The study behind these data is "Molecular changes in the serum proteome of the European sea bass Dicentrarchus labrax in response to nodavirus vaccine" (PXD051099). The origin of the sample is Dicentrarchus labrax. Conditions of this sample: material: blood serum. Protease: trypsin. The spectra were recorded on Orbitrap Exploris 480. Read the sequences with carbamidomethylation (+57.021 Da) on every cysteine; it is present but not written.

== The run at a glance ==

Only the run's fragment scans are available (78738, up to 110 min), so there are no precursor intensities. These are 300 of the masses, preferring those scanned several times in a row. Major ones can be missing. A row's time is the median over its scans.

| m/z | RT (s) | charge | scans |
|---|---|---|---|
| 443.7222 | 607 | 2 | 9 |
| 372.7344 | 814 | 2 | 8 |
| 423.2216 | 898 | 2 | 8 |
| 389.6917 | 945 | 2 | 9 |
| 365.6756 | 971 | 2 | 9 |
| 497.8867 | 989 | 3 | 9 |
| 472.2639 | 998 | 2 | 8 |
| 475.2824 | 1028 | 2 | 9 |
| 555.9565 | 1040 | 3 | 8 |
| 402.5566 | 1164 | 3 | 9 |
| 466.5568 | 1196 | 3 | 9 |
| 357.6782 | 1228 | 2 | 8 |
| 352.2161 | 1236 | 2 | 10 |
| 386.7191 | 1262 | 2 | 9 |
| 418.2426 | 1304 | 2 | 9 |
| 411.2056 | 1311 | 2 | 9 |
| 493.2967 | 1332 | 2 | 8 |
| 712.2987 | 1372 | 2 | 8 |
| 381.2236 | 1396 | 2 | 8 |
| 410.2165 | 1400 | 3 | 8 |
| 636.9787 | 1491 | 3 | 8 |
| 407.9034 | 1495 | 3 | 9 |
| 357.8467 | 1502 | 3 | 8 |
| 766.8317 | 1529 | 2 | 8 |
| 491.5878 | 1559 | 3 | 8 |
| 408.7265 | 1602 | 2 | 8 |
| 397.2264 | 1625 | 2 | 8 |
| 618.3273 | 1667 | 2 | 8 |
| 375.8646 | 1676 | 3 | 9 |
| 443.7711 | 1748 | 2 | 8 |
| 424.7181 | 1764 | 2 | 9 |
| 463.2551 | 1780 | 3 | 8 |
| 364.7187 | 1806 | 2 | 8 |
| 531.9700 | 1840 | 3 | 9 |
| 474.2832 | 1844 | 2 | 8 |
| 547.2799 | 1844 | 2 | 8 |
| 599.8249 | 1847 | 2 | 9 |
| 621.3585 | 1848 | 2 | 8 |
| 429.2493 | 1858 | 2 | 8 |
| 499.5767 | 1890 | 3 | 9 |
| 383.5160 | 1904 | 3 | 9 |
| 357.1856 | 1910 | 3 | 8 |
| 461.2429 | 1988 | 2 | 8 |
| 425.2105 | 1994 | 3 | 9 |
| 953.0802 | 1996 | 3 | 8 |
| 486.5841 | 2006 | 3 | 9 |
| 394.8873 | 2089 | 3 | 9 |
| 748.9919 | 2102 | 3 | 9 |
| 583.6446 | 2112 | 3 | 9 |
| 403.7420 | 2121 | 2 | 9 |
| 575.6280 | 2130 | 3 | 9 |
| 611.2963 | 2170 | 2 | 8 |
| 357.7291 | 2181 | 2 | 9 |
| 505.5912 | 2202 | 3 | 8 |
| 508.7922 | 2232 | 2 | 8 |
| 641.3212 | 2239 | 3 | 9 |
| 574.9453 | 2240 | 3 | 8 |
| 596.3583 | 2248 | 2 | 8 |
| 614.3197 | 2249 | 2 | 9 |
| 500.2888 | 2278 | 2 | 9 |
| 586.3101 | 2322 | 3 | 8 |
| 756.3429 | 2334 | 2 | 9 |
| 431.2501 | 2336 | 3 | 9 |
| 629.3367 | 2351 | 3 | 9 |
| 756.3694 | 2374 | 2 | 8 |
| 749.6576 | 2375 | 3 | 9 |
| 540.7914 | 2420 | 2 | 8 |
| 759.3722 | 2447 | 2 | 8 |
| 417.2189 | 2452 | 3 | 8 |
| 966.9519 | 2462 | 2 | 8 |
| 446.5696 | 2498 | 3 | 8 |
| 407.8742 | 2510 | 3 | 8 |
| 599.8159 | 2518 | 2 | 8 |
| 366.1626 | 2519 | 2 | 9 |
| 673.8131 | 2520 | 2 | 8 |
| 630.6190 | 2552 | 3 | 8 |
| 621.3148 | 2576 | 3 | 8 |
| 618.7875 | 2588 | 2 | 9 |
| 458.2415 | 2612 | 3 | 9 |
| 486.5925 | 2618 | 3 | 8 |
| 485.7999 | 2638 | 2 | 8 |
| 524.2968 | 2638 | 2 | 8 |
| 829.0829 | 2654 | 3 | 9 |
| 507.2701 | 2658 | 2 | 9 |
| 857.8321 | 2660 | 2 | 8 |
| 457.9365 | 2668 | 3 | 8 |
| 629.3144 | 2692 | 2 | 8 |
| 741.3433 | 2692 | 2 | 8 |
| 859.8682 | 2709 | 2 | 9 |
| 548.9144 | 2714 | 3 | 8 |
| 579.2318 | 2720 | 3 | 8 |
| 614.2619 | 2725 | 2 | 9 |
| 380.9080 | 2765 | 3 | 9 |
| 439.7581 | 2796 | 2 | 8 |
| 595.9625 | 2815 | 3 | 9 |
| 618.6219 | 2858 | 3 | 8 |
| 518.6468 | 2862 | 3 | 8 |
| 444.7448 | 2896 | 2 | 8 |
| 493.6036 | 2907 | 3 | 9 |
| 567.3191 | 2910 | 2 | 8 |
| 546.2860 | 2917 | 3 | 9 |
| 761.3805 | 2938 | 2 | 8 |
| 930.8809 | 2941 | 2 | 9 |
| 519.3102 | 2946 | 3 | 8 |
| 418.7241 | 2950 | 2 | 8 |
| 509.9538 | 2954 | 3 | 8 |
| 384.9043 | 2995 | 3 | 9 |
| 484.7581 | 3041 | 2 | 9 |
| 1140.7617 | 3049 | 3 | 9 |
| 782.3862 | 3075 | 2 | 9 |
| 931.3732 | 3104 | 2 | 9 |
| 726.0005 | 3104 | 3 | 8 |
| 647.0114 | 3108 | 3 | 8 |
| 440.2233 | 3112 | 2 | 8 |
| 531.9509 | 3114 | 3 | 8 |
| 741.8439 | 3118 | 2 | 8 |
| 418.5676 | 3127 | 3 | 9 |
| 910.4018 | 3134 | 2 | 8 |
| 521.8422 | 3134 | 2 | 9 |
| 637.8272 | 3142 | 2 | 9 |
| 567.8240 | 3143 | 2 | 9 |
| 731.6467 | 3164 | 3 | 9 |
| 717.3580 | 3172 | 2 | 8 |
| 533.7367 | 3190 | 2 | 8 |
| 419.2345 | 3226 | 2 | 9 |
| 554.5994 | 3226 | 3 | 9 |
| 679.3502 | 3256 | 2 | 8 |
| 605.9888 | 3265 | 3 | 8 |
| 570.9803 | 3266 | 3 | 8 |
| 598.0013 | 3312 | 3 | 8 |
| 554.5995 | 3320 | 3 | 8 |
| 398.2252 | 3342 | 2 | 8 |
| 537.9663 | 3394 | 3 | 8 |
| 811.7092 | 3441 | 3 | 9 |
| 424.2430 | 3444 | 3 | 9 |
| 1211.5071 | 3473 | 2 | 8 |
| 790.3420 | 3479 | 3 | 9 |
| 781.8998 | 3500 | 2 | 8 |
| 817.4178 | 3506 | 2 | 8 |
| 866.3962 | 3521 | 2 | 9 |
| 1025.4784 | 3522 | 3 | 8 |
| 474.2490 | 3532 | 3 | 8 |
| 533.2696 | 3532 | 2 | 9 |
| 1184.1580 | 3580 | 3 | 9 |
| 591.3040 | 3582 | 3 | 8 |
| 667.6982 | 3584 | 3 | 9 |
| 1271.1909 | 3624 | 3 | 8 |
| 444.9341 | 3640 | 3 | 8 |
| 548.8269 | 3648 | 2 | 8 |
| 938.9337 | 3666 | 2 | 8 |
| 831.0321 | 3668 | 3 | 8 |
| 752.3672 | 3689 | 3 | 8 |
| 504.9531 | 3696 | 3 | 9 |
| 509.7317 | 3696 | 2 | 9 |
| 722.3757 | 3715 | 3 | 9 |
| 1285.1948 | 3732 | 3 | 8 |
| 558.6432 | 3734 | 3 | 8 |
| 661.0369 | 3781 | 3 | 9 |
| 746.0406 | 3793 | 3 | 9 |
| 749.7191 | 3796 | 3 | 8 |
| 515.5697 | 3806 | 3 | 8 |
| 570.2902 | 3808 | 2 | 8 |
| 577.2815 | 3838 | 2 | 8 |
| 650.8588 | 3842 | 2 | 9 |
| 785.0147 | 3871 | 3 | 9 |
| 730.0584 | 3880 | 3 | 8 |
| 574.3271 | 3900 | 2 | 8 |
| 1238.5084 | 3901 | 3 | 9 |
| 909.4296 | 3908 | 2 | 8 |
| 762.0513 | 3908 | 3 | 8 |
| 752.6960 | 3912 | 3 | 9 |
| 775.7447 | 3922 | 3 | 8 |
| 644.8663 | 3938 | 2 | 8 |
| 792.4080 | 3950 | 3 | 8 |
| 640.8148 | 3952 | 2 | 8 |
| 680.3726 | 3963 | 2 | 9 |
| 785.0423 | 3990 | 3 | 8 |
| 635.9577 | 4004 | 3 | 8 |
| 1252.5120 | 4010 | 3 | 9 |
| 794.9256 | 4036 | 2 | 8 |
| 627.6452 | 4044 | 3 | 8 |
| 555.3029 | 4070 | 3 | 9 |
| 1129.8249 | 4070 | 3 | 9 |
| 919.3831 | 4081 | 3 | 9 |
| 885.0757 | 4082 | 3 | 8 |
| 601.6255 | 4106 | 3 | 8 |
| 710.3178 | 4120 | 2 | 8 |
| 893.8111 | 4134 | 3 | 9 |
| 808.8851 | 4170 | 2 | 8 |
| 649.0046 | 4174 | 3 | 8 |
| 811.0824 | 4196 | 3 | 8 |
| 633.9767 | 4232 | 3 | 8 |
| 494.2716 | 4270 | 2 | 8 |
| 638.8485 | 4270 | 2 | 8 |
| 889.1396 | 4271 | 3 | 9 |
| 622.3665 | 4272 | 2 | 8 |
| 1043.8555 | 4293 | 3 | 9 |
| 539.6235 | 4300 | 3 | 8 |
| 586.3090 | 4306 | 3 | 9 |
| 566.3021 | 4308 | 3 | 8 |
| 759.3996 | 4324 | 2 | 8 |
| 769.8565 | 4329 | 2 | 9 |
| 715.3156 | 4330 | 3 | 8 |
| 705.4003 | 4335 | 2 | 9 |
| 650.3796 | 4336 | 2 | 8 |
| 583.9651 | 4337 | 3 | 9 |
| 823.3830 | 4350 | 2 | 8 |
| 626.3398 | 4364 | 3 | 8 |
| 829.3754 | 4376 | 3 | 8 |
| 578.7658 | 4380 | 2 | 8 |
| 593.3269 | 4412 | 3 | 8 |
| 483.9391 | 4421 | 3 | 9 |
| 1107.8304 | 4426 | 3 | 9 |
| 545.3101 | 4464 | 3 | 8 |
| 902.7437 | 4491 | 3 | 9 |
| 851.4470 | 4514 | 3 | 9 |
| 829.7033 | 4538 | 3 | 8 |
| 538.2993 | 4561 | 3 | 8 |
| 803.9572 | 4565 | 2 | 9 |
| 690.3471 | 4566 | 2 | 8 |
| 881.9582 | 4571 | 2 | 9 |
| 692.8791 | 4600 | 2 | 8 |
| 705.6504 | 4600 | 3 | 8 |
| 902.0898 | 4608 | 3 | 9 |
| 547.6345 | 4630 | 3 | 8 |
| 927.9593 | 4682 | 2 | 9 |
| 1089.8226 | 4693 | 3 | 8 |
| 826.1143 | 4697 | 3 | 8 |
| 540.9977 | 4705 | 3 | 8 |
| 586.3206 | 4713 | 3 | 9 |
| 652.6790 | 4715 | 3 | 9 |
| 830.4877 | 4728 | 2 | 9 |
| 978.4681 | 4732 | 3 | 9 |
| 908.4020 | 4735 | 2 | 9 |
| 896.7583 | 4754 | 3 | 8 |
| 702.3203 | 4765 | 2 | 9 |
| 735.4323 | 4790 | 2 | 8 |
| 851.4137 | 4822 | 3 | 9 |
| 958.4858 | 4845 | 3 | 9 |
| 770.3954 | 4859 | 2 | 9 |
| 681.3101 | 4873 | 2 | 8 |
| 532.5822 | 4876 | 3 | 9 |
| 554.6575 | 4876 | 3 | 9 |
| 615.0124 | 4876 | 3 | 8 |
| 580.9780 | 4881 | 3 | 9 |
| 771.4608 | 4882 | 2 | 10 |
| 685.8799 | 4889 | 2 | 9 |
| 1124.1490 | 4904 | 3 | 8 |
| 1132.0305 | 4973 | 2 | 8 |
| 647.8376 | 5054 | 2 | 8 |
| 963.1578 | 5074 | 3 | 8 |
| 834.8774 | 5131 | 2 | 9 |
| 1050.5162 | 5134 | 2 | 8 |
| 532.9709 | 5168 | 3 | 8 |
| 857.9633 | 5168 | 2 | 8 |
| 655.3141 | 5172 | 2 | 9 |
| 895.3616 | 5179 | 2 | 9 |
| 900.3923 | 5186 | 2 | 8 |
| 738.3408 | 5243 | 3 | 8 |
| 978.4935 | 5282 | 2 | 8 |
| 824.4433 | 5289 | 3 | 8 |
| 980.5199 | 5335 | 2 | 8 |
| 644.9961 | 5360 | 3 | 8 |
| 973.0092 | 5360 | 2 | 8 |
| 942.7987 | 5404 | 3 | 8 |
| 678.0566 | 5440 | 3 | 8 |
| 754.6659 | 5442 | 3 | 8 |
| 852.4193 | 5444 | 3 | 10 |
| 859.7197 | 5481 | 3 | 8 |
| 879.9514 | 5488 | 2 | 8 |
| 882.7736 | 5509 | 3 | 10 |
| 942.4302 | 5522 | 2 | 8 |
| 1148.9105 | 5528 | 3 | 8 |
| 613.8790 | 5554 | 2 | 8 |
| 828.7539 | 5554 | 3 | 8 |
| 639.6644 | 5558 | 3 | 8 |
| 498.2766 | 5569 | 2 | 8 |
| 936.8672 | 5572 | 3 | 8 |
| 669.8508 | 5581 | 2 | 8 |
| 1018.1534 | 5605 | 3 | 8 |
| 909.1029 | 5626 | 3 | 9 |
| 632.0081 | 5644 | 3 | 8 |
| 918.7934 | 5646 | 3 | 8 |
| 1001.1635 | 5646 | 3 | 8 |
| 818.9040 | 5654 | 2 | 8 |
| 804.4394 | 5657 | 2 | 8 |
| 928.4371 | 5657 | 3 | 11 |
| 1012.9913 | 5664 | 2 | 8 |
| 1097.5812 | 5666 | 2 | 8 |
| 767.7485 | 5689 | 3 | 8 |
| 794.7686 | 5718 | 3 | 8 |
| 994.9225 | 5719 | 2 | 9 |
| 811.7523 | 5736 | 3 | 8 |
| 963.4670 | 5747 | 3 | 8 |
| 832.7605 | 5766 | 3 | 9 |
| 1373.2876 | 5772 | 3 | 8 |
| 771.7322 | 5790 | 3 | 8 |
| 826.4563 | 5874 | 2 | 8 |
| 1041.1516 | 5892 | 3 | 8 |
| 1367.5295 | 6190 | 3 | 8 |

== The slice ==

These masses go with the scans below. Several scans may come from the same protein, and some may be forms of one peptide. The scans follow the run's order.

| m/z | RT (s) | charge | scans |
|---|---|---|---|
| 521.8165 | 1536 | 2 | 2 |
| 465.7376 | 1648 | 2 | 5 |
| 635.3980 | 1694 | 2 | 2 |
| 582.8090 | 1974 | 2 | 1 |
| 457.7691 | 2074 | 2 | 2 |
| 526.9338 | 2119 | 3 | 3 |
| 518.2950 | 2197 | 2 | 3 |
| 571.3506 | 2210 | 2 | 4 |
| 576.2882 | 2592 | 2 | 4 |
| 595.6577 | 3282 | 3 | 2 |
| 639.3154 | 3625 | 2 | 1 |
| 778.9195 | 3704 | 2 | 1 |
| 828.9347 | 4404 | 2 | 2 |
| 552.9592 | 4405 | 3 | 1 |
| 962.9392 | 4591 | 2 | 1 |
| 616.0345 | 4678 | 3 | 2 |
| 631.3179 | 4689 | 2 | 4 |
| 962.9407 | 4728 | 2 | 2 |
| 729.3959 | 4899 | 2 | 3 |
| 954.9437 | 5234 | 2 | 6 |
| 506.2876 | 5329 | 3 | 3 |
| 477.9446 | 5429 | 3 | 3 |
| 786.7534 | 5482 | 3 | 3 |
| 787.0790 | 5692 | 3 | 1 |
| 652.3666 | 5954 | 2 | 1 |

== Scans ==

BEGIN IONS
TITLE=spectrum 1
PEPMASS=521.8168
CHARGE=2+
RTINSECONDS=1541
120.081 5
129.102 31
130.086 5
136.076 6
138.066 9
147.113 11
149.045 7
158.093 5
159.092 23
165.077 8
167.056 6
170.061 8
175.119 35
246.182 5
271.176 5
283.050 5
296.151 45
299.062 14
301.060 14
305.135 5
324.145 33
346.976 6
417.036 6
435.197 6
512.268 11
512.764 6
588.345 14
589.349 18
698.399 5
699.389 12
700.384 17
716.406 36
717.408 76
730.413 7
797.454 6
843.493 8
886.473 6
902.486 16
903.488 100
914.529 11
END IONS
Fragment matches:
* 129.102 = y_1-18
* 914.529 = y_9
* 147.113 = y_1
* 843.493 = y_8
* 730.413 = y_7
* 797.454 = b_8
* 130.086 = y_1-17
* 246.182 = y_2
Likeliest peptide: KAIDNLAAVK
Certainty: good, 90%

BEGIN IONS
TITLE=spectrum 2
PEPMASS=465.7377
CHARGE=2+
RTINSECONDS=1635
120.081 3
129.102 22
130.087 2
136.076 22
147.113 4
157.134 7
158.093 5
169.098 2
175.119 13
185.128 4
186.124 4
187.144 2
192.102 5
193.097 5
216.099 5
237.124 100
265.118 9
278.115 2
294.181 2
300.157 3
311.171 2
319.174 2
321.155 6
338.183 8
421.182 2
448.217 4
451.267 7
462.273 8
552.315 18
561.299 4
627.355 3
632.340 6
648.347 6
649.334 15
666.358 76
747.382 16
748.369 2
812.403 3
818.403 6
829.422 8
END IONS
Fragment matches:
* 237.124 = a_2
* 666.358 = y_5
* 136.076 = Imm-Y
* 552.315 = y_4
* 649.334 = y_5-17
* 175.119 = y_1
* 265.118 = b_2
* 338.183 = y_2
* 829.422 = y_6
* 451.267 = y_3
* 648.347 = y_5-18
* 321.155 = y_2-17
* 216.099 = internal NT
* 158.093 = y_1-17
* 278.115 = internal YN
Likeliest peptide: TYNTIYR
Certainty: firm, 99%

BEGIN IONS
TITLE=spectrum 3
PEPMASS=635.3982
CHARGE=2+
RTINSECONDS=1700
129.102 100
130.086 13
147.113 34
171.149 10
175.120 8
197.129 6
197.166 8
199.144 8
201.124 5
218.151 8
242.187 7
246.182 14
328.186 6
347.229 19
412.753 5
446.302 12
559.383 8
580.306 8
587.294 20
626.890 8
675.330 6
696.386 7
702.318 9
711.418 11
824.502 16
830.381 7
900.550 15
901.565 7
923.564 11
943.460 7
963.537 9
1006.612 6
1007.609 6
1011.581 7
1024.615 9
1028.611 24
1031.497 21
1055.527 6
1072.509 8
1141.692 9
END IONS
Fragment matches:
* 129.102 = y_1-18
* 147.113 = y_1
* 1028.611 = y_9
* 347.229 = y_3
* 824.502 = b_7
* 900.550 = y_8
* 246.182 = y_2
* 130.086 = y_1-17
* 446.302 = y_4
* 711.418 = b_6
* 923.564 = b_8
* 1024.615 = b_9
* 1141.692 = y_10
* 626.890 = parent-17^2
* 559.383 = y_5
* 242.187 = b_2
* 1011.581 = y_9-17
* 1007.609 = b_9-18 13C
* 1006.612 = b_9-18
* 201.124 = internal VT
* 412.753 = b_7^2
Likeliest peptide: KIQNQVIVTVK
Certainty: firm, 99%
Looks chimeric with: VVELQDPNSNR, charge 2, m/z 635.82; its peaks: y_1 175.120, b_2 199.144, b_3 328.186, y_5 587.294, y_6 702.318, y_7 830.381, y_8 943.460, y_9 1072.509

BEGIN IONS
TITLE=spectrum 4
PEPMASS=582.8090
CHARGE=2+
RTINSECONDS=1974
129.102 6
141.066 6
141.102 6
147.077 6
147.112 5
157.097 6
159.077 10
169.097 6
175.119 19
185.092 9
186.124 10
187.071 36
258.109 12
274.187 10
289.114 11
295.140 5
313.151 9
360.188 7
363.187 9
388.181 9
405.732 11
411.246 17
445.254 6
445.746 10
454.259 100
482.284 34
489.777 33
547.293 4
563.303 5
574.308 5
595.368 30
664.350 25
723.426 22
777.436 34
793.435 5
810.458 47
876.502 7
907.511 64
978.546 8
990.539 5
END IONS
Fragment matches:
* 777.436 = y_7
* 664.350 = y_6
* 289.114 = b_3
* 388.181 = b_4
* 363.187 = y_3
* 360.188 = a_4
* 876.502 = y_8
* 129.102 = y_1-18
* 147.077 = a_2
* 563.303 = y_5
* 147.112 = y_1
* 990.539 = y_9
Likeliest peptide: SSNVITTVTDK
Certainty: firm, 99%

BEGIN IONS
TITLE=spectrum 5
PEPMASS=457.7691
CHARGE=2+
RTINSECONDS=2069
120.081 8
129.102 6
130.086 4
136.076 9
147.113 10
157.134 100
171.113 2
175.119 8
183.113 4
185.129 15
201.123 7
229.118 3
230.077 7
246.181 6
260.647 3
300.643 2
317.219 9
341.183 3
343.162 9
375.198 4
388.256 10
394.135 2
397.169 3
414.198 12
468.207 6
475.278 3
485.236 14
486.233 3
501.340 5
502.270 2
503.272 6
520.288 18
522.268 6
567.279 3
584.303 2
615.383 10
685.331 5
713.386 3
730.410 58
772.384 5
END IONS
Against scan 1, the neutral mass is about 128.10 Da lighter. Shared peaks include scan 1's y_1, y_2 and y_7.
Fragment matches:
* 157.134 = a_2
* 730.410 = y_7
* 185.129 = b_2
* 414.198 = b_4
* 388.256 = y_4
* 615.383 = y_6
* 147.113 = y_1
* 317.219 = y_3
* 343.162 = internal IDN
* 230.077 = internal DN
* 201.123 = internal ID-28
* 246.181 = y_2
* 129.102 = y_1-18
* 501.340 = y_5
* 130.086 = y_1-17
* 713.386 = y_7-17
* 229.118 = internal ID
* 397.169 = b_4-17
* 171.113 = internal AV
Likeliest peptide: AIDNLAAVK
Certainty: firm, 99%

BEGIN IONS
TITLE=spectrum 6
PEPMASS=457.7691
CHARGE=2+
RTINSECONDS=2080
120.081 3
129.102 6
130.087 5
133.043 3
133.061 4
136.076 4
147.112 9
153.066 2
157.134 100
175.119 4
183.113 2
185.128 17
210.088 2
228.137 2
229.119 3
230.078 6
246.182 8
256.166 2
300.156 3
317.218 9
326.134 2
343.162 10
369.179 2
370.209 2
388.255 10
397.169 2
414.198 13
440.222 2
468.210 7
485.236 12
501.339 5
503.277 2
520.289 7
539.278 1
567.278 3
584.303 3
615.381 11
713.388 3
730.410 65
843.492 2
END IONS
The same precursor as scan 5 and at about the same time. Shared peaks include scan 5's b_4, y_1, y_2, y_3, y_4, y_5, y_6 and y_7.
Fragment matches:
* 157.134 = a_2
* 730.410 = y_7
* 185.128 = b_2
* 414.198 = b_4
* 615.381 = y_6
* 388.255 = y_4
* 343.162 = internal IDN
* 317.218 = y_3
* 147.112 = y_1
* 246.182 = y_2
* 129.102 = y_1-18
* 230.078 = internal DN
* 501.339 = y_5
* 130.087 = y_1-17
* 229.119 = internal ID
* 713.388 = y_7-17
* 300.156 = b_3
* 843.492 = y_8
* 370.209 = internal NLAA
* 256.166 = internal LAA
* 397.169 = b_4-17
Likeliest peptide: AIDNLAAVK
Certainty: firm, 99%

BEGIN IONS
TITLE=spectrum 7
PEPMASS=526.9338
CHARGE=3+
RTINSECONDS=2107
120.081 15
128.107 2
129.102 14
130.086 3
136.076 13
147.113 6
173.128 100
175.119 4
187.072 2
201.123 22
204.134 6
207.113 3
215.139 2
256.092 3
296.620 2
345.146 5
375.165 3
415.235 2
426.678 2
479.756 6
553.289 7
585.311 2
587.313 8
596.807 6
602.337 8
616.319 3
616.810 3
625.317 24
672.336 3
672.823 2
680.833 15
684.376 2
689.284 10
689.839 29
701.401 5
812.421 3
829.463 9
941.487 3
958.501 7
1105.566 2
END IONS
Fragment matches:
* 173.128 = a_2
* 689.839 = y_12^2
* 625.317 = y_11^2
* 201.123 = b_2
* 680.833 = y_12-18^2
* 120.081 = Imm-F
* 129.102 = y_1-18
* 829.463 = y_7
* 602.337 = y_5
* 553.289 = y_9^2
* 958.501 = y_8
* 147.113 = y_1
* 204.134 = y_2
* 596.807 = y_10^2
* 479.756 = y_8^2
* 701.401 = y_6
* 130.086 = y_1-17
* 941.487 = y_8-17
* 684.376 = y_6-17
* 415.235 = y_7^2
* 585.311 = y_5-17
* 1105.566 = y_9
* 187.072 = internal EG
Likeliest peptide: SLEGSFEQVRNQGK
Certainty: firm, 99%

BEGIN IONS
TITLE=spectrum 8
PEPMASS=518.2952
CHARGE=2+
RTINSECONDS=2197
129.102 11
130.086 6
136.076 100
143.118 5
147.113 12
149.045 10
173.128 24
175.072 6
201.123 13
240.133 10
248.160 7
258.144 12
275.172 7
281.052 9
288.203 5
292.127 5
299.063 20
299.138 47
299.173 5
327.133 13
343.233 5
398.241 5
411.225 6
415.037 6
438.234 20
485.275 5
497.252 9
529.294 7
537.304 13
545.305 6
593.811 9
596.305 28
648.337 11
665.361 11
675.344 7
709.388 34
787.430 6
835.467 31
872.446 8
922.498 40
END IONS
Fragment matches:
* 136.076 = Imm-Y
* 922.498 = y_8
* 835.467 = y_7
* 173.128 = a_2
* 438.234 = y_3
* 201.123 = b_2
* 537.304 = y_4
* 258.144 = b_3
* 147.113 = y_1
* 665.361 = y_5
* 129.102 = y_1-18
* 648.337 = y_5-17
* 240.133 = b_3-18
* 872.446 = b_8-17
* 275.172 = y_2
* 130.086 = y_1-17
* 299.173 = internal GLQ
* 398.241 = internal GLQV
* 292.127 = internal YQ
Likeliest peptide: LSGLQVYQK
Certainty: firm, 99%

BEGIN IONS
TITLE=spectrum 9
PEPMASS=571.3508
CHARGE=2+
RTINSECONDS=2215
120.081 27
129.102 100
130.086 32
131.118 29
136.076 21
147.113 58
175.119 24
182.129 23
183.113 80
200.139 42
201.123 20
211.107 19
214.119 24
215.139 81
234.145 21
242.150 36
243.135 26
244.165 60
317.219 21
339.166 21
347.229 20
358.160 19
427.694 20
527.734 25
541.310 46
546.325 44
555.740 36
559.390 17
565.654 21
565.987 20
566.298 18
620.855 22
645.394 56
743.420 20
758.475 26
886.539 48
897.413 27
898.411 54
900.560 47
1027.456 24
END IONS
Against scan 3, this peptide measures about 128.09 Da lighter. The peaks in common include scan 3's y_1, y_3 and y_8.
Fragment matches:
* 129.102 = y_1-18
* 147.113 = y_1
* 900.560 = y_8
* 242.150 = b_2
* 130.086 = y_1-17
* 339.166 = b_3-17
* 347.229 = y_3
* 566.298 = b_5-17
Likeliest peptide: IQNQVIVTVK
Certainty: good, 90%

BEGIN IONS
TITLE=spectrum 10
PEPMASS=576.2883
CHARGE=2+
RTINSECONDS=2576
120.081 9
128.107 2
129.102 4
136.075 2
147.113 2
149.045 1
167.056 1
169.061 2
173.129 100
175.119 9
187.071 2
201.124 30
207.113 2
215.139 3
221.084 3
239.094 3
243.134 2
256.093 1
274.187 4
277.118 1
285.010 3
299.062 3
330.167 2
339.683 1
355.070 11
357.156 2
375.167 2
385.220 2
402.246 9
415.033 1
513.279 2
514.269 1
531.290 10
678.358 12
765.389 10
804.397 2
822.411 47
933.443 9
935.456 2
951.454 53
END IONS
Against scan 7, the neutral mass is about 427.22 Da lighter. Recurring here: scan 7's b_2. Shifted by that mass: that scan's y_5 to 175.119 (y_1 here), y_6 to 274.187 (y_2 here), y_7 to 402.246 (y_3 here), y_8 to 531.290 (y_4 here), y_9 to 678.358 (y_5 here).
Fragment matches:
* 173.129 = a_2
* 951.454 = y_8
* 822.411 = y_7
* 201.124 = b_2
* 678.358 = y_5
* 531.290 = y_4
* 765.389 = y_6
* 120.081 = Imm-F
* 175.119 = y_1
* 933.443 = y_8-18
* 402.246 = y_3
* 274.187 = y_2
* 215.139 = internal LE-28
* 243.134 = internal LE
* 330.167 = b_3
* 513.279 = y_4-18
* 804.397 = y_7-18
* 187.071 = internal EG
* 385.220 = y_3-17
* 169.061 = internal EG-18
* 339.683 = y_5^2
* 277.118 = internal FE
Likeliest peptide: SLEGSFEQVR
Certainty: firm, 99%

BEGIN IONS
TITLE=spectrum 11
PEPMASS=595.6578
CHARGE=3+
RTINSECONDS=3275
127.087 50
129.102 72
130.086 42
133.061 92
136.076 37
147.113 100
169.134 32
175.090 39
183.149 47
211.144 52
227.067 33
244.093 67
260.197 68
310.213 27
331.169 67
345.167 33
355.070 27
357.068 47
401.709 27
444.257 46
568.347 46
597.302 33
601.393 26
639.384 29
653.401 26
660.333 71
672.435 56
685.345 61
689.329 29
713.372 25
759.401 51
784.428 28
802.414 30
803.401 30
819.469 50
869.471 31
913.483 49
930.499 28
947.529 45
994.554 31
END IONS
Fragment matches:
* 660.333 = y_6
* 759.401 = y_7
* 913.483 = b_8
* 444.257 = y_4
* 653.401 = b_6
Likeliest peptide: KQVPTVMEIVSEPATR
Certainty: good, 90%
Looks chimeric with: DQQM(+15.99)ADLILK, charge 2, m/z 595.81; its peaks: y_1 147.113, b_2 244.093, y_2 260.197, y_5 601.393, y_6 672.435, y_7 819.469, y_8 947.529

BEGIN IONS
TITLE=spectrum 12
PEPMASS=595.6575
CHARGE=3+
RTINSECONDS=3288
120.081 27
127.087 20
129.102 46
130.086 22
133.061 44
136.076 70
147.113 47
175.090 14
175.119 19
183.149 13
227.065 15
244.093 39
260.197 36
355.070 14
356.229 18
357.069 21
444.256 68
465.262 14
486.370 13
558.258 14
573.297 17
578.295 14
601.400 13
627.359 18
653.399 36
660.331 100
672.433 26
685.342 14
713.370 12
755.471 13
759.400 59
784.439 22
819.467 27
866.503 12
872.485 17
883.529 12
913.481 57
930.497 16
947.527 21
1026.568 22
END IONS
The same precursor as scan 11 and at about the same time. Shared peaks include scan 11's b_6, b_8, y_4, y_6 and y_7.
Fragment matches:
* 660.331 = y_6
* 444.256 = y_4
* 759.400 = y_7
* 913.481 = b_8
* 653.399 = b_6
* 120.081 = b_2-18^2
* 1026.568 = b_9
* 784.439 = b_7
* 175.119 = y_1
* 356.229 = b_3
* 872.485 = y_8
* 573.297 = y_5
* 558.258 = internal PTVME
Likeliest peptide: KQVPTVMEIVSEPATR
Certainty: firm, 99%

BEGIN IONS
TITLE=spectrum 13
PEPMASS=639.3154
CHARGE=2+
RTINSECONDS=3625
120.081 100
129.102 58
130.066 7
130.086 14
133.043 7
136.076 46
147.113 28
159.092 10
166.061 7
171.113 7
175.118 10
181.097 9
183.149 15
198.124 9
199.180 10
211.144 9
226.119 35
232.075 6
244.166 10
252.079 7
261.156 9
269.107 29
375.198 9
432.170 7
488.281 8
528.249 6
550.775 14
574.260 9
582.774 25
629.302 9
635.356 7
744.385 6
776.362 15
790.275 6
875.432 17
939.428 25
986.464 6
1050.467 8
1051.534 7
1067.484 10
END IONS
Fragment matches:
* 120.081 = Imm-F
* 129.102 = y_1-18
* 136.076 = Imm-Y
* 226.119 = internal PQ
* 147.113 = y_1
* 939.428 = y_7
* 582.774 = y_9^2
* 875.432 = y_7-64
* 776.362 = y_6
* 183.149 = a_2
* 130.086 = y_1-17
* 550.775 = y_9-64^2
* 1067.484 = y_8
* 211.144 = b_2
* 198.124 = internal PQ-28
* 629.302 = y_5
* 574.260 = y_9-17^2
* 1050.467 = y_8-17
* 528.249 = y_4
Likeliest peptide: IPQYFTSM(+15.99)FK
Certainty: firm, 99%

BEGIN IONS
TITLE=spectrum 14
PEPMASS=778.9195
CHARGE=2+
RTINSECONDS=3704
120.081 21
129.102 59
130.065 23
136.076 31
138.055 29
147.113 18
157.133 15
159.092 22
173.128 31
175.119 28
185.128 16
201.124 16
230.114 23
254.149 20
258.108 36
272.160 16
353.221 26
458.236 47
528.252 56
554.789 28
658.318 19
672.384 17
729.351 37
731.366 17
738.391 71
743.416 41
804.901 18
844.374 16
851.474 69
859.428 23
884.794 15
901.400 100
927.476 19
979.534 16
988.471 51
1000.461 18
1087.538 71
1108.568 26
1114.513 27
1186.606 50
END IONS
Fragment matches:
* 1087.538 = y_9
* 988.471 = y_8
* 1186.606 = y_10
* 175.119 = y_1
* 353.221 = b_4-18
* 859.428 = y_7
* 254.149 = b_3-18
* 731.366 = y_6
* 272.160 = b_3
* 185.128 = b_2
* 157.133 = a_2
Likeliest peptide: ALSVVVEQVEEAQR
Certainty: firm, 99%
Looks chimeric with: RANADPLIQELNVGDAAEPEGR, charge 3, m/z 779.06; its peaks: y_4 458.236, b_5 528.252, y_6 658.318, y_7 729.351, b_7 738.391, y_8 844.374, b_8 851.474, y_9 901.400, b_9 979.534, b_10 1108.568, y_11 1114.513

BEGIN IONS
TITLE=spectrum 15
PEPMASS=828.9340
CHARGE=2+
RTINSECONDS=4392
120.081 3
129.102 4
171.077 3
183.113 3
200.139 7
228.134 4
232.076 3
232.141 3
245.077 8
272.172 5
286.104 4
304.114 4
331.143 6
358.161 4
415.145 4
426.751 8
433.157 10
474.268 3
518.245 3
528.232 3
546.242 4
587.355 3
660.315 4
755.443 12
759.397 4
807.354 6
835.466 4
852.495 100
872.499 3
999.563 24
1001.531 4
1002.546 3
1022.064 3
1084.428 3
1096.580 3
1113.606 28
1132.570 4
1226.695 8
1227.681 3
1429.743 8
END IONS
Compared with scan 12, the neutral mass is about 128.10 Da lighter. The peaks in common include that scan's y_7 and y_8. Moved by the same mass: that scan's b_3 to 228.134 (b_2 here).
Fragment matches:
* 1429.743 = y_13
* 200.139 = a_2
* 1132.570 = y_10
* 228.134 = b_2
* 759.397 = y_7
* 1001.531 = y_9
* 872.499 = y_8
Likeliest peptide: QVPTVMEIVSEPATR
Certainty: good, 90%
Looks chimeric with: STDELNFPPALTTPR, charge 2, m/z 829.92; its peaks: y_2 272.172, b_3 304.114, b_4 433.157, y_4 474.268, b_5 546.242, y_5 587.355, y_7 755.443, b_7 807.354, y_8 852.495, y_9 999.563, y_10 1113.606, y_11 1226.695

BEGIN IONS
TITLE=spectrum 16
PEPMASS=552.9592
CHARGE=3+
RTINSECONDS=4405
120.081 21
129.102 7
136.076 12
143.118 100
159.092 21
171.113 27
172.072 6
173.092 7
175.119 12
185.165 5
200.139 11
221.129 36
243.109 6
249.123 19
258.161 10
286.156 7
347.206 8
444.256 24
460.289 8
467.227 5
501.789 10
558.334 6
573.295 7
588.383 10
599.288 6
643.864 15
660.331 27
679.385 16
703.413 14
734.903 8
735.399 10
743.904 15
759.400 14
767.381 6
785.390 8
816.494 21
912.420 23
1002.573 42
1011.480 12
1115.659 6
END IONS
Relative to scan 12, the neutral mass is about 128.09 Da lighter. The peaks in common include scan 12's y_1, y_4, y_5, y_6 and y_7. Moved by the same mass: scan 12's b_8 to 785.390 (b_7 here).
Fragment matches:
* 660.331 = y_6
* 444.256 = y_4
* 759.400 = y_7
* 175.119 = y_1
* 200.139 = a_2
* 347.206 = y_3
* 785.390 = b_7
* 573.295 = y_5
* 767.381 = b_7-18
Likeliest peptide: QVPTVMEIVSEPATR
Certainty: firm, 99%
Looks chimeric with: GIEAGNIWLDKLTAR, charge 3, m/z 552.97; its peaks: b_2 171.113, y_4 460.289, y_5 588.383, y_6 703.413, y_7 816.494, y_8 1002.573, y_9 1115.659

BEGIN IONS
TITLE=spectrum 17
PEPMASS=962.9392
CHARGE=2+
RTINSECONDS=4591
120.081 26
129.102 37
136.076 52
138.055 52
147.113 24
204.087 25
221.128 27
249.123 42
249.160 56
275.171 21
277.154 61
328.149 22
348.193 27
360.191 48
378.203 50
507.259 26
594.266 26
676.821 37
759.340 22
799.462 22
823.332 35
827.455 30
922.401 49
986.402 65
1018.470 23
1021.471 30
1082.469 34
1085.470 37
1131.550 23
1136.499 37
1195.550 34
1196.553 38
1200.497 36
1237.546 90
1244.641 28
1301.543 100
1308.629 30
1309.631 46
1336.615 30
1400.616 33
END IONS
Fragment matches:
* 1301.543 = y_11
* 1237.546 = y_11-64
* 986.402 = y_8
* 277.154 = b_2
* 249.160 = a_2
* 136.076 = Imm-Y
* 378.203 = b_3
* 922.401 = y_8-64
* 360.191 = b_3-18
* 249.123 = internal TF
* 1136.499 = y_10-64
* 1085.470 = y_9
* 1200.497 = y_10
* 823.332 = y_7
* 1400.616 = y_12
* 1021.471 = y_9-64
* 1336.615 = y_12-64
* 221.128 = internal TF-28
* 348.193 = internal TFV
* 594.266 = y_5
* 120.081 = Imm-F
* 507.259 = b_4-18
* 759.340 = y_7-64
Likeliest peptide: LYTFVTDVYNDAM(+15.99)NSR
Certainty: firm, 99%

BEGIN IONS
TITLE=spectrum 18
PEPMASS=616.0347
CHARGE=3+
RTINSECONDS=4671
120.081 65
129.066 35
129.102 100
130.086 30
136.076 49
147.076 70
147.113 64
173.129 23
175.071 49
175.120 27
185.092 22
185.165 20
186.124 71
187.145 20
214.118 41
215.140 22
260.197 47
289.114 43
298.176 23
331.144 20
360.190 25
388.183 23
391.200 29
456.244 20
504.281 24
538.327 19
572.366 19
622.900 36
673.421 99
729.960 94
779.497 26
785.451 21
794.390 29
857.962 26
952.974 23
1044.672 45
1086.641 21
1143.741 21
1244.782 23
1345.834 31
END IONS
Against scan 4, this peptide measures about 681.48 Da heavier. Recurring here: that scan's b_3, b_4 and y_1. Moved by the same mass: scan 4's y_3 to 1044.672 (y_9 here), y_5 to 1244.782 (y_11 here), y_6 to 1345.834 (y_12 here).
Fragment matches:
* 129.102 = y_1-18
* 673.421 = y_12^2
* 729.960 = y_13^2
* 186.124 = internal NV-28
* 147.076 = a_2
* 147.113 = y_1
* 175.071 = b_2
* 260.197 = y_2
* 1044.672 = y_9
* 289.114 = b_3
* 214.118 = internal NV
* 622.900 = y_11^2
* 1345.834 = y_12
* 130.086 = y_1-17
* 779.497 = y_14^2
* 360.190 = a_4
* 388.183 = b_4
* 1244.782 = y_11
* 215.140 = internal IT
* 785.451 = b_15-17^2
* 1143.741 = y_10
* 187.145 = y_3^2
* 572.366 = y_10^2
Likeliest peptide: SSNVITTVTDKTILILK
Certainty: firm, 99%

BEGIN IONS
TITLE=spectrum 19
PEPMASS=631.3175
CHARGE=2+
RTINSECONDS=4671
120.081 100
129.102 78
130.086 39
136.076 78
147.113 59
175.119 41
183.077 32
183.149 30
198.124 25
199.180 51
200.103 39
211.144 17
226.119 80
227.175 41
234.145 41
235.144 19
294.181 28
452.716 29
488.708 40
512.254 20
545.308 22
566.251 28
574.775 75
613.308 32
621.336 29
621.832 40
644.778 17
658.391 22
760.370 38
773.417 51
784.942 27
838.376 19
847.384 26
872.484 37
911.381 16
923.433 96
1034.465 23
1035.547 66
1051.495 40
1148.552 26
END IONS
Relative to scan 13, the neutral mass is about 16.00 Da lighter. The peaks in common include scan 13's b_2 and y_1. Moved by the same mass: that scan's y_4 to 512.254, y_5 to 613.308, y_6 to 760.370, y_7 to 923.433, y_8 to 1051.495.
Fragment matches:
* 120.081 = Imm-F
* 923.433 = y_7
* 226.119 = internal PQ
* 129.102 = y_1-18
* 136.076 = Imm-Y
* 574.775 = y_9^2
* 147.113 = y_1
* 1051.495 = y_8
* 130.086 = y_1-17
* 760.370 = y_6
* 613.308 = y_5
* 183.149 = a_2
* 294.181 = y_2
* 1148.552 = y_9
* 198.124 = internal PQ-28
* 1034.465 = y_8-17
* 512.254 = y_4
* 211.144 = b_2
Likeliest peptide: IPQYFTSMFK
Certainty: firm, 99%
Looks chimeric with: ILYVDLTATPR, charge 2, m/z 631.36; its peaks: y_1 175.119, b_2 227.175, y_5 545.308, y_6 658.391, y_7 773.417, y_8 872.484, y_9 1035.547

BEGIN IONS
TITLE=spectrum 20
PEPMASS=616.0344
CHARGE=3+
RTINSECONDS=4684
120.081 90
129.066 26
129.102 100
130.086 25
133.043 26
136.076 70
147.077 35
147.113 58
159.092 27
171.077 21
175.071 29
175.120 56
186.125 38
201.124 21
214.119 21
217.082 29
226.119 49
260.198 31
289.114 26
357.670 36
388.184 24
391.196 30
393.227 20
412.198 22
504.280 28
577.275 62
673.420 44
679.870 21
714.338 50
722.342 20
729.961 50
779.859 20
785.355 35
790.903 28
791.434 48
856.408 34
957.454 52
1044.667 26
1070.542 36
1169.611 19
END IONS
Same precursor as scan 18 and at about the same time. Shared peaks include scan 18's b_2, b_3, b_4, y_1, y_2, y_9, y_12^2 and y_13^2.
Fragment matches:
* 129.102 = y_1-18
* 147.113 = y_1
* 729.961 = y_13^2
* 673.420 = y_12^2
* 147.077 = a_2
* 260.198 = y_2
* 175.071 = b_2
* 289.114 = b_3
* 1044.667 = y_9
* 130.086 = y_1-17
* 388.184 = b_4
Likeliest peptide: SSNVITTVTDKTILILK
Certainty: good, 90%

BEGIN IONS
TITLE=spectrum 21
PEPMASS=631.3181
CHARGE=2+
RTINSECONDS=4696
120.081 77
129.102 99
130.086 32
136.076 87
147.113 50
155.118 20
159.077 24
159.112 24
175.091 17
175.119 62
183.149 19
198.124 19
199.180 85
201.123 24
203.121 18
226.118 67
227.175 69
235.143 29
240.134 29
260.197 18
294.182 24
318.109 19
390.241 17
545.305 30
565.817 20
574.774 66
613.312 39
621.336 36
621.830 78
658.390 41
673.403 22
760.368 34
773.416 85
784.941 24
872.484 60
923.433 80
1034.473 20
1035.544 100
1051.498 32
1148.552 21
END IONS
Same precursor as scan 19 and at about the same time. Shared peaks include that scan's y_1, y_2, y_5, y_6, y_7, y_8, y_9 and y_9^2.
Fragment matches:
* 129.102 = y_1-18
* 136.076 = Imm-Y
* 923.433 = y_7
* 120.081 = Imm-F
* 574.774 = y_9^2
* 147.113 = y_1
* 613.312 = y_5
* 760.368 = y_6
* 1051.498 = y_8
* 130.086 = y_1-17
* 294.182 = y_2
* 1148.552 = y_9
* 1034.473 = y_8-17
* 183.149 = a_2
Likeliest peptide: IPQYFTSMFK
Certainty: firm, 99%
Looks chimeric with: ILYVDLTATPR, charge 2, m/z 631.36; its peaks: y_1 175.119, b_2 227.175, b_3 390.241, y_5 545.305, y_6 658.390, y_7 773.416, y_8 872.484, y_9 1035.544

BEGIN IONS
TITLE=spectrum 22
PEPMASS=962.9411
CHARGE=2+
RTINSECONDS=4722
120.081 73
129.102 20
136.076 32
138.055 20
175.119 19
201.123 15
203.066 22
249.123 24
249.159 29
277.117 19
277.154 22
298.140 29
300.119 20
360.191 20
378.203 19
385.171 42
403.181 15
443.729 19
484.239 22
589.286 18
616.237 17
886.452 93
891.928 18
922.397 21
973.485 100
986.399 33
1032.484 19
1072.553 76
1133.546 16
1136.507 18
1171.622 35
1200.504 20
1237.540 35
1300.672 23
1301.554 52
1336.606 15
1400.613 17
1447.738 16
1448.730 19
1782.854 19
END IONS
The same precursor as scan 17, but 2 min later. Recurring here: scan 17's b_2, b_3, y_8, y_10, y_11 and y_12.
Fragment matches:
* 120.081 = Imm-F
* 1301.554 = y_11
* 1237.540 = y_11-64
* 986.399 = y_8
* 136.076 = Imm-Y
* 249.159 = a_2
* 277.154 = b_2
* 922.397 = y_8-64
* 1200.504 = y_10
* 360.191 = b_3-18
* 378.203 = b_3
* 175.119 = y_1
* 1400.613 = y_12
* 1336.606 = y_12-64
Likeliest peptide: LYTFVTDVYNDAM(+15.99)NSR
Certainty: good, 90%

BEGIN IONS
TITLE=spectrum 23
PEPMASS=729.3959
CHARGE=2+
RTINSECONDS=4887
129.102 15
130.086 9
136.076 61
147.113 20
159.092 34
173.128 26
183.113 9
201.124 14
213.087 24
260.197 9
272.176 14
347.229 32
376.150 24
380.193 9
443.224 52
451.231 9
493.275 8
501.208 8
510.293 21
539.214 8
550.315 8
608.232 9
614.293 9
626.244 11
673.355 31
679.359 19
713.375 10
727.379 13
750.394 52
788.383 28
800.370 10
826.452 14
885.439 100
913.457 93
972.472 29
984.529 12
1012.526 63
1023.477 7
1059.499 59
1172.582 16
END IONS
Fragment matches:
* 173.128 = a_2
* 147.113 = y_1
* 129.102 = y_1-18
* 826.452 = y_7-18
* 201.124 = b_2
* 713.375 = y_6-18
* 130.086 = y_1-17
* 183.113 = b_2-18
Likeliest peptide: SLGDIQLEDIINK
Certainty: tentative, 60%
Lower-ranked matches: none of these (tentative, 40%)

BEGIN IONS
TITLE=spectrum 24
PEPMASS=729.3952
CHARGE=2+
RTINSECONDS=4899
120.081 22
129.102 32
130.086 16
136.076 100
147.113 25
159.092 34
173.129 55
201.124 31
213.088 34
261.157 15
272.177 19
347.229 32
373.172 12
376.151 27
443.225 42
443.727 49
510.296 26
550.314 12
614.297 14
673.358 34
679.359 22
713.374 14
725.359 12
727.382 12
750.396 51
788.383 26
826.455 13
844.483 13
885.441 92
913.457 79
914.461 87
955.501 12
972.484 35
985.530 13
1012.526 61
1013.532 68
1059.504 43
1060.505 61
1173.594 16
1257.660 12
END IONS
Fragment matches:
* 173.129 = a_2
* 129.102 = y_1-18
* 201.124 = b_2
* 147.113 = y_1
* 130.086 = y_1-17
* 261.157 = y_2
* 844.483 = y_7
* 373.172 = b_4
Likeliest peptide: SLGDIQLEDIINK
Certainty: good, 90%

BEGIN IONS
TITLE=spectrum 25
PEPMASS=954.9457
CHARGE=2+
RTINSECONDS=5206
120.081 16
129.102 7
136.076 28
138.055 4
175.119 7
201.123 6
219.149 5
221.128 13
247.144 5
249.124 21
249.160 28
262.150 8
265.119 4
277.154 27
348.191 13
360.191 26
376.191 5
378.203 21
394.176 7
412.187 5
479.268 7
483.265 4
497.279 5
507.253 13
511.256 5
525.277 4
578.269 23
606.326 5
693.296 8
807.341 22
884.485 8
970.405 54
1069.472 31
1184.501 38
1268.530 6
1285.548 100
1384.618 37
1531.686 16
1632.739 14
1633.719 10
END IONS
Compared with scan 17, the neutral mass is about 15.99 Da lighter. The peaks in common include scan 17's b_2 and b_3. Moved by the same mass: scan 17's y_5 to 578.269, y_7 to 807.341, y_8 to 970.405, y_9 to 1069.472, y_10 to 1184.501.
Fragment matches:
* 1285.548 = y_11
* 970.405 = y_8
* 1184.501 = y_10
* 1384.618 = y_12
* 1069.472 = y_9
* 249.160 = a_2
* 136.076 = Imm-Y
* 277.154 = b_2
* 360.191 = b_3-18
* 578.269 = y_5
* 807.341 = y_7
* 378.203 = b_3
* 249.124 = internal TF
* 120.081 = Imm-F
* 1531.686 = y_13
* 1632.739 = y_14
* 348.191 = internal TFV
* 221.128 = internal TF-28
* 262.150 = y_2
* 693.296 = y_6
* 175.119 = y_1
* 394.176 = internal YTF-18
* 1268.530 = y_11-17
* 201.123 = internal VT
* 247.144 = internal FV
* 376.191 = y_3
* 219.149 = internal FV-28
* 606.326 = b_5-18
* 511.256 = internal YTFV
* 412.187 = internal YTF
* 265.119 = internal YT
Likeliest peptide: LYTFVTDVYNDAMNSR
Certainty: firm, 99%

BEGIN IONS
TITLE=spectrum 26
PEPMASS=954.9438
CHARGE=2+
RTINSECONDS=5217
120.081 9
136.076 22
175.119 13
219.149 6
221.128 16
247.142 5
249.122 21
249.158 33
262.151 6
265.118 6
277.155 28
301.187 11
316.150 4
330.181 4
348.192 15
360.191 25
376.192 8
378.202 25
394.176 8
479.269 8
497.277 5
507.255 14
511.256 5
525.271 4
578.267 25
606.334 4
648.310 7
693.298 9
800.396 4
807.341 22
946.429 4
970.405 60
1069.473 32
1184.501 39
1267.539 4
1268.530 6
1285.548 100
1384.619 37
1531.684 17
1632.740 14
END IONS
Same precursor as scan 25 and at about the same time. Shared peaks include that scan's y_7, y_8, y_9, y_10, y_11, y_12, y_13 and y_14.
Fragment matches:
* 1285.548 = y_11
* 970.405 = y_8
* 1184.501 = y_10
* 1384.619 = y_12
* 249.158 = a_2
* 1069.473 = y_9
* 277.155 = b_2
* 360.191 = b_3-18
* 578.267 = y_5
* 378.202 = b_3
* 807.341 = y_7
* 136.076 = Imm-Y
* 249.122 = internal TF
* 1531.684 = y_13
* 221.128 = internal TF-28
* 348.192 = internal TFV
* 1632.740 = y_14
* 507.255 = b_4-18
* 175.119 = y_1
* 120.081 = Imm-F
* 693.298 = y_6
* 376.192 = y_3
* 219.149 = internal FV-28
* 1268.530 = y_11-17
* 265.118 = internal YT
* 262.151 = y_2
* 497.277 = a_4
* 511.256 = internal YTFV
* 247.142 = internal FV
* 330.181 = internal TFV-18
* 525.271 = b_4
* 1267.539 = y_11-18
* 946.429 = parent-17^2
* 316.150 = internal VTD
* 606.334 = b_5-18
Likeliest peptide: LYTFVTDVYNDAMNSR
Certainty: firm, 99%

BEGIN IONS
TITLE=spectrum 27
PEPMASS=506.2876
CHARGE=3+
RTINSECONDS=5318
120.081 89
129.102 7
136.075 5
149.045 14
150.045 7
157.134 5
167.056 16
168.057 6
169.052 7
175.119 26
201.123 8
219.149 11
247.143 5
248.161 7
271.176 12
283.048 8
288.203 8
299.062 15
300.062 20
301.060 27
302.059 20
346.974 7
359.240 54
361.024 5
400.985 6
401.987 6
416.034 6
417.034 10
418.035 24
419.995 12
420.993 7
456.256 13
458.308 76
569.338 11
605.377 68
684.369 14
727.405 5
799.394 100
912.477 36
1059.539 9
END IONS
Fragment matches:
* 799.394 = b_7
* 120.081 = Imm-F
* 458.308 = y_4
* 605.377 = y_5
* 359.240 = y_3
* 912.477 = b_8
* 175.119 = y_1
* 684.369 = b_6
* 456.256 = b_4
* 271.176 = y_2-17
* 219.149 = internal FV-28
* 569.338 = b_5
* 1059.539 = b_9
* 288.203 = y_2
* 247.143 = internal FV
Likeliest peptide: GREILDDLFVALR
Certainty: firm, 99%

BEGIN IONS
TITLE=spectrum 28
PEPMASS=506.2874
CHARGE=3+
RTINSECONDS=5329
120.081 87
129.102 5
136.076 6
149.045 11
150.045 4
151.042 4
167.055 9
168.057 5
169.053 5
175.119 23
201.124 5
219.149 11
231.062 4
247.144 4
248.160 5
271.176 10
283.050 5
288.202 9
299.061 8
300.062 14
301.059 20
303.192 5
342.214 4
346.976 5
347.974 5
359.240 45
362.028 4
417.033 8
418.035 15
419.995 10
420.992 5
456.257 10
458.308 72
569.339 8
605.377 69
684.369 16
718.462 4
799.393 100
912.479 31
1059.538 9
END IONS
Same precursor as scan 27 and at about the same time. Shared peaks include that scan's b_7, b_8, b_9, y_1, y_2, y_3, y_4 and y_5.
Fragment matches:
* 799.393 = b_7
* 120.081 = Imm-F
* 458.308 = y_4
* 605.377 = y_5
* 359.240 = y_3
* 912.479 = b_8
* 175.119 = y_1
* 684.369 = b_6
* 219.149 = internal FV-28
* 456.257 = b_4
* 271.176 = y_2-17
* 288.202 = y_2
* 1059.538 = b_9
* 569.339 = b_5
* 303.192 = y_5^2
* 718.462 = y_6
* 342.214 = y_3-17
* 231.062 = internal DD
* 247.144 = internal FV
Likeliest peptide: GREILDDLFVALR
Certainty: firm, 99%

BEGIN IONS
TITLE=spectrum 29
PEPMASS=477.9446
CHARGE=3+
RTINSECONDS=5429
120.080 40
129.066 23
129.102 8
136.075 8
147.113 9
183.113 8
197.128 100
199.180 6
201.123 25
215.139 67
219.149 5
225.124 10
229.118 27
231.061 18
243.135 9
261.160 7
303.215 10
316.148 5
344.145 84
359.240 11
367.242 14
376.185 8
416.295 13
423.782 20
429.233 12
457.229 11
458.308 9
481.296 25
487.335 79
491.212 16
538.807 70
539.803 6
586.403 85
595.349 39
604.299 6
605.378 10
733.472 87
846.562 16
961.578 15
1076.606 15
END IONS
Fragment matches:
* 733.472 = y_6
* 586.403 = y_5
* 344.145 = internal LDD
* 487.335 = y_4
* 538.807 = y_9^2
* 215.139 = a_2
* 120.080 = Imm-F
* 595.349 = y_10^2
* 229.118 = internal LD
* 201.123 = internal LD-28
* 481.296 = y_8^2
* 423.782 = y_7^2
* 231.061 = internal DD
* 846.562 = y_7
* 491.212 = internal DDLF
* 961.578 = y_8
* 1076.606 = y_9
* 367.242 = y_6^2
* 416.295 = y_3
* 457.229 = internal ILDD
* 303.215 = y_2
* 225.124 = b_2-18
* 147.113 = y_1
* 243.135 = b_2
* 376.185 = internal DLF
* 129.102 = y_1-18
* 261.160 = internal LF
Likeliest peptide: EILDDLFVALRK
Certainty: firm, 99%

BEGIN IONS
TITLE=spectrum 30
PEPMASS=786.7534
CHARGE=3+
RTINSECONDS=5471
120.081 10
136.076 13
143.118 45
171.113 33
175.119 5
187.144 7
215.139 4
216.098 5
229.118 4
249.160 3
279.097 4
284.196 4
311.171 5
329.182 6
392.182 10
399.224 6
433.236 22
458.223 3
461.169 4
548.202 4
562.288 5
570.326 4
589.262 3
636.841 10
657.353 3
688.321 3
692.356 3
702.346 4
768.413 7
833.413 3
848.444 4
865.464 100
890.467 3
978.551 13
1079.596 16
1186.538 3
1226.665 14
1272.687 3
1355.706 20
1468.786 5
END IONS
Fragment matches:
* 865.464 = y_8
* 143.118 = a_2
* 171.113 = b_2
* 433.236 = y_8^2
* 1355.706 = y_12
* 1079.596 = y_10
* 1226.665 = y_11
* 978.551 = y_9
* 136.076 = Imm-Y
* 392.182 = internal LDY
* 120.081 = Imm-F
* 187.144 = internal TI-28
* 768.413 = y_7
* 399.224 = b_4
* 329.182 = internal INT
* 175.119 = y_1
* 562.288 = b_5
* 1468.786 = y_13
* 311.171 = internal INT-18
* 216.098 = internal NT
* 215.139 = internal TI
* 229.118 = internal LD
* 284.196 = b_3
* 848.444 = y_8-17
* 279.097 = internal DY
* 458.223 = internal NTIE
* 692.356 = y_18^3
* 890.467 = b_8
Likeliest peptide: AVLDYINTIEFTLPGSNHVVR
Certainty: firm, 99%

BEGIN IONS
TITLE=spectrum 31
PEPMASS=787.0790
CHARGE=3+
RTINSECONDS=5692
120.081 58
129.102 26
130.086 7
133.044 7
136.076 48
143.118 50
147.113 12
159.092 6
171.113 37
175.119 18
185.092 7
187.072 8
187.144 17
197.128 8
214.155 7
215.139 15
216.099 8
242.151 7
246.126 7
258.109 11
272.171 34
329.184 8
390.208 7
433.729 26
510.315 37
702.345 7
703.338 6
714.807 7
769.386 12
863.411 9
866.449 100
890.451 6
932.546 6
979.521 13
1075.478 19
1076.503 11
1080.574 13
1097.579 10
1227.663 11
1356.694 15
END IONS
Relative to scan 30, this peptide measures about 0.98 Da heavier. The peaks in common include that scan's b_2 and y_1. Moved by the same mass, divided by the ion's charge: that scan's y_8 to 866.449, y_8^2 to 433.729, y_10 to 1080.574, y_11 to 1227.663, y_12 to 1356.694.
Fragment matches:
* 866.449 = y_8
* 120.081 = Imm-F
* 143.118 = a_2
* 136.076 = Imm-Y
* 171.113 = b_2
* 510.315 = y_4
* 433.729 = y_8^2
* 175.119 = y_1
* 187.144 = internal TI-28
* 215.139 = internal TI
* 1356.694 = y_12
* 1080.574 = y_10
* 1227.663 = y_11
* 329.184 = internal INT
* 216.099 = internal NT
* 197.128 = internal TI-18
Likeliest peptide: AVLDYINTIEFTLPGSN(+0.98)HVVR
Certainty: good, 95%

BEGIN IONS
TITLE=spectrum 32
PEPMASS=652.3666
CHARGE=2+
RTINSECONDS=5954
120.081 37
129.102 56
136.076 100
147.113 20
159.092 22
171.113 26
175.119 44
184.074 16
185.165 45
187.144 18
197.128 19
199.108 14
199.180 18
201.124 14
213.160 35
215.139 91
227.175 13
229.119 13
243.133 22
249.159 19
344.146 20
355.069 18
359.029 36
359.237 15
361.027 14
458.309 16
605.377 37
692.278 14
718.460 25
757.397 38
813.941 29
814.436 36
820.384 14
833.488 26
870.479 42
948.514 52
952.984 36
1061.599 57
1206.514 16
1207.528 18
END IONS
Compared with scan 29, the neutral mass is about 128.09 Da lighter. Shared peaks include that scan's b_2. Moved by the same mass: that scan's y_2 to 175.119 (y_1 here), y_4 to 359.237 (y_3 here), y_5 to 458.309 (y_4 here), y_6 to 605.377 (y_5 here), y_7 to 718.460 (y_6 here).
Fragment matches:
* 215.139 = a_2
* 1061.599 = y_9
* 948.514 = y_8
* 175.119 = y_1
* 605.377 = y_5
* 120.081 = Imm-F
* 833.488 = y_7
* 718.460 = y_6
* 243.133 = b_2
* 344.146 = internal LDD
* 458.309 = y_4
* 359.237 = y_3
Likeliest peptide: EILDDLFVALR
Certainty: firm, 99%

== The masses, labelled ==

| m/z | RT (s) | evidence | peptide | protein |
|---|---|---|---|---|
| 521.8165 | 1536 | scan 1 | KAIDNLAAVK | pum2 |
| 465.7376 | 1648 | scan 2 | TYNTIYR | pum2 |
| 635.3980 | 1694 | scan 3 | KIQNQVIVTVK | pum2 |
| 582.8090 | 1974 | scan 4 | SSNVITTVTDK | pum2 |
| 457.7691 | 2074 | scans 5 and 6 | AIDNLAAVK | pum2 |
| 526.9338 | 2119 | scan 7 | SLEGSFEQVRNQGK | pum2 |
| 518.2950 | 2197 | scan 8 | LSGLQVYQK | pum2 |
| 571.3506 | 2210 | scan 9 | IQNQVIVTVK | pum2 |
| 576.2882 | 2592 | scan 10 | SLEGSFEQVR | pum2 |
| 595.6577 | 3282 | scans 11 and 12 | KQVPTVMEIVSEPATR | pum2 |
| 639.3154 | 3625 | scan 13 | IPQYFTSM(+15.99)FK | pum2 |
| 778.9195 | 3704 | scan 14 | ALSVVVEQVEEAQR | pum2 |
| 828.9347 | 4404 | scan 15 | QVPTVMEIVSEPATR | pum2 |
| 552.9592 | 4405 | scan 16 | QVPTVMEIVSEPATR | pum2 |
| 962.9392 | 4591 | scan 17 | LYTFVTDVYNDAM(+15.99)NSR | pum2 |
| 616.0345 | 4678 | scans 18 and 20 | SSNVITTVTDKTILILK | pum2 |
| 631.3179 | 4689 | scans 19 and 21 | IPQYFTSMFK | pum2 |
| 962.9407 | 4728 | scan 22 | LYTFVTDVYNDAM(+15.99)NSR | pum2 |
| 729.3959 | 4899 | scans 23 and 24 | SLGDIQLEDIINK | pum2 |
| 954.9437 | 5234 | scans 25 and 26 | LYTFVTDVYNDAMNSR | pum2 |
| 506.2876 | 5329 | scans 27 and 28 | GREILDDLFVALR | pum2 |
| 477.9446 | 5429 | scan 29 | EILDDLFVALRK | pum2 |
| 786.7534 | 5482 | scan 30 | AVLDYINTIEFTLPGSNHVVR | pum2 |
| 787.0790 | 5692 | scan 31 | AVLDYINTIEFTLPGSN(+0.98)HVVR | pum2 |
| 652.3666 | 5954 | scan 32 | EILDDLFVALR | pum2 |

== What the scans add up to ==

- Scans 1, 2, 3, 4, 5, 6, 7, 8, 9, 10, 11, 12, 13, 14, 15, 16, 17, 18, 19, 20, 21, 22, 24, 25, 26, 27, 28, 29, 30, 31 and 32: 20 peptides of Vitellogenin domain-containing protein (pum2, A0A8C4GTF6). These scans cover residues 2938-2960, 2964-2977, 2982-3008, 3039-3047, 3063-3130 and 3157-3186 of its 3268 residues. Scan 23 may belong here too.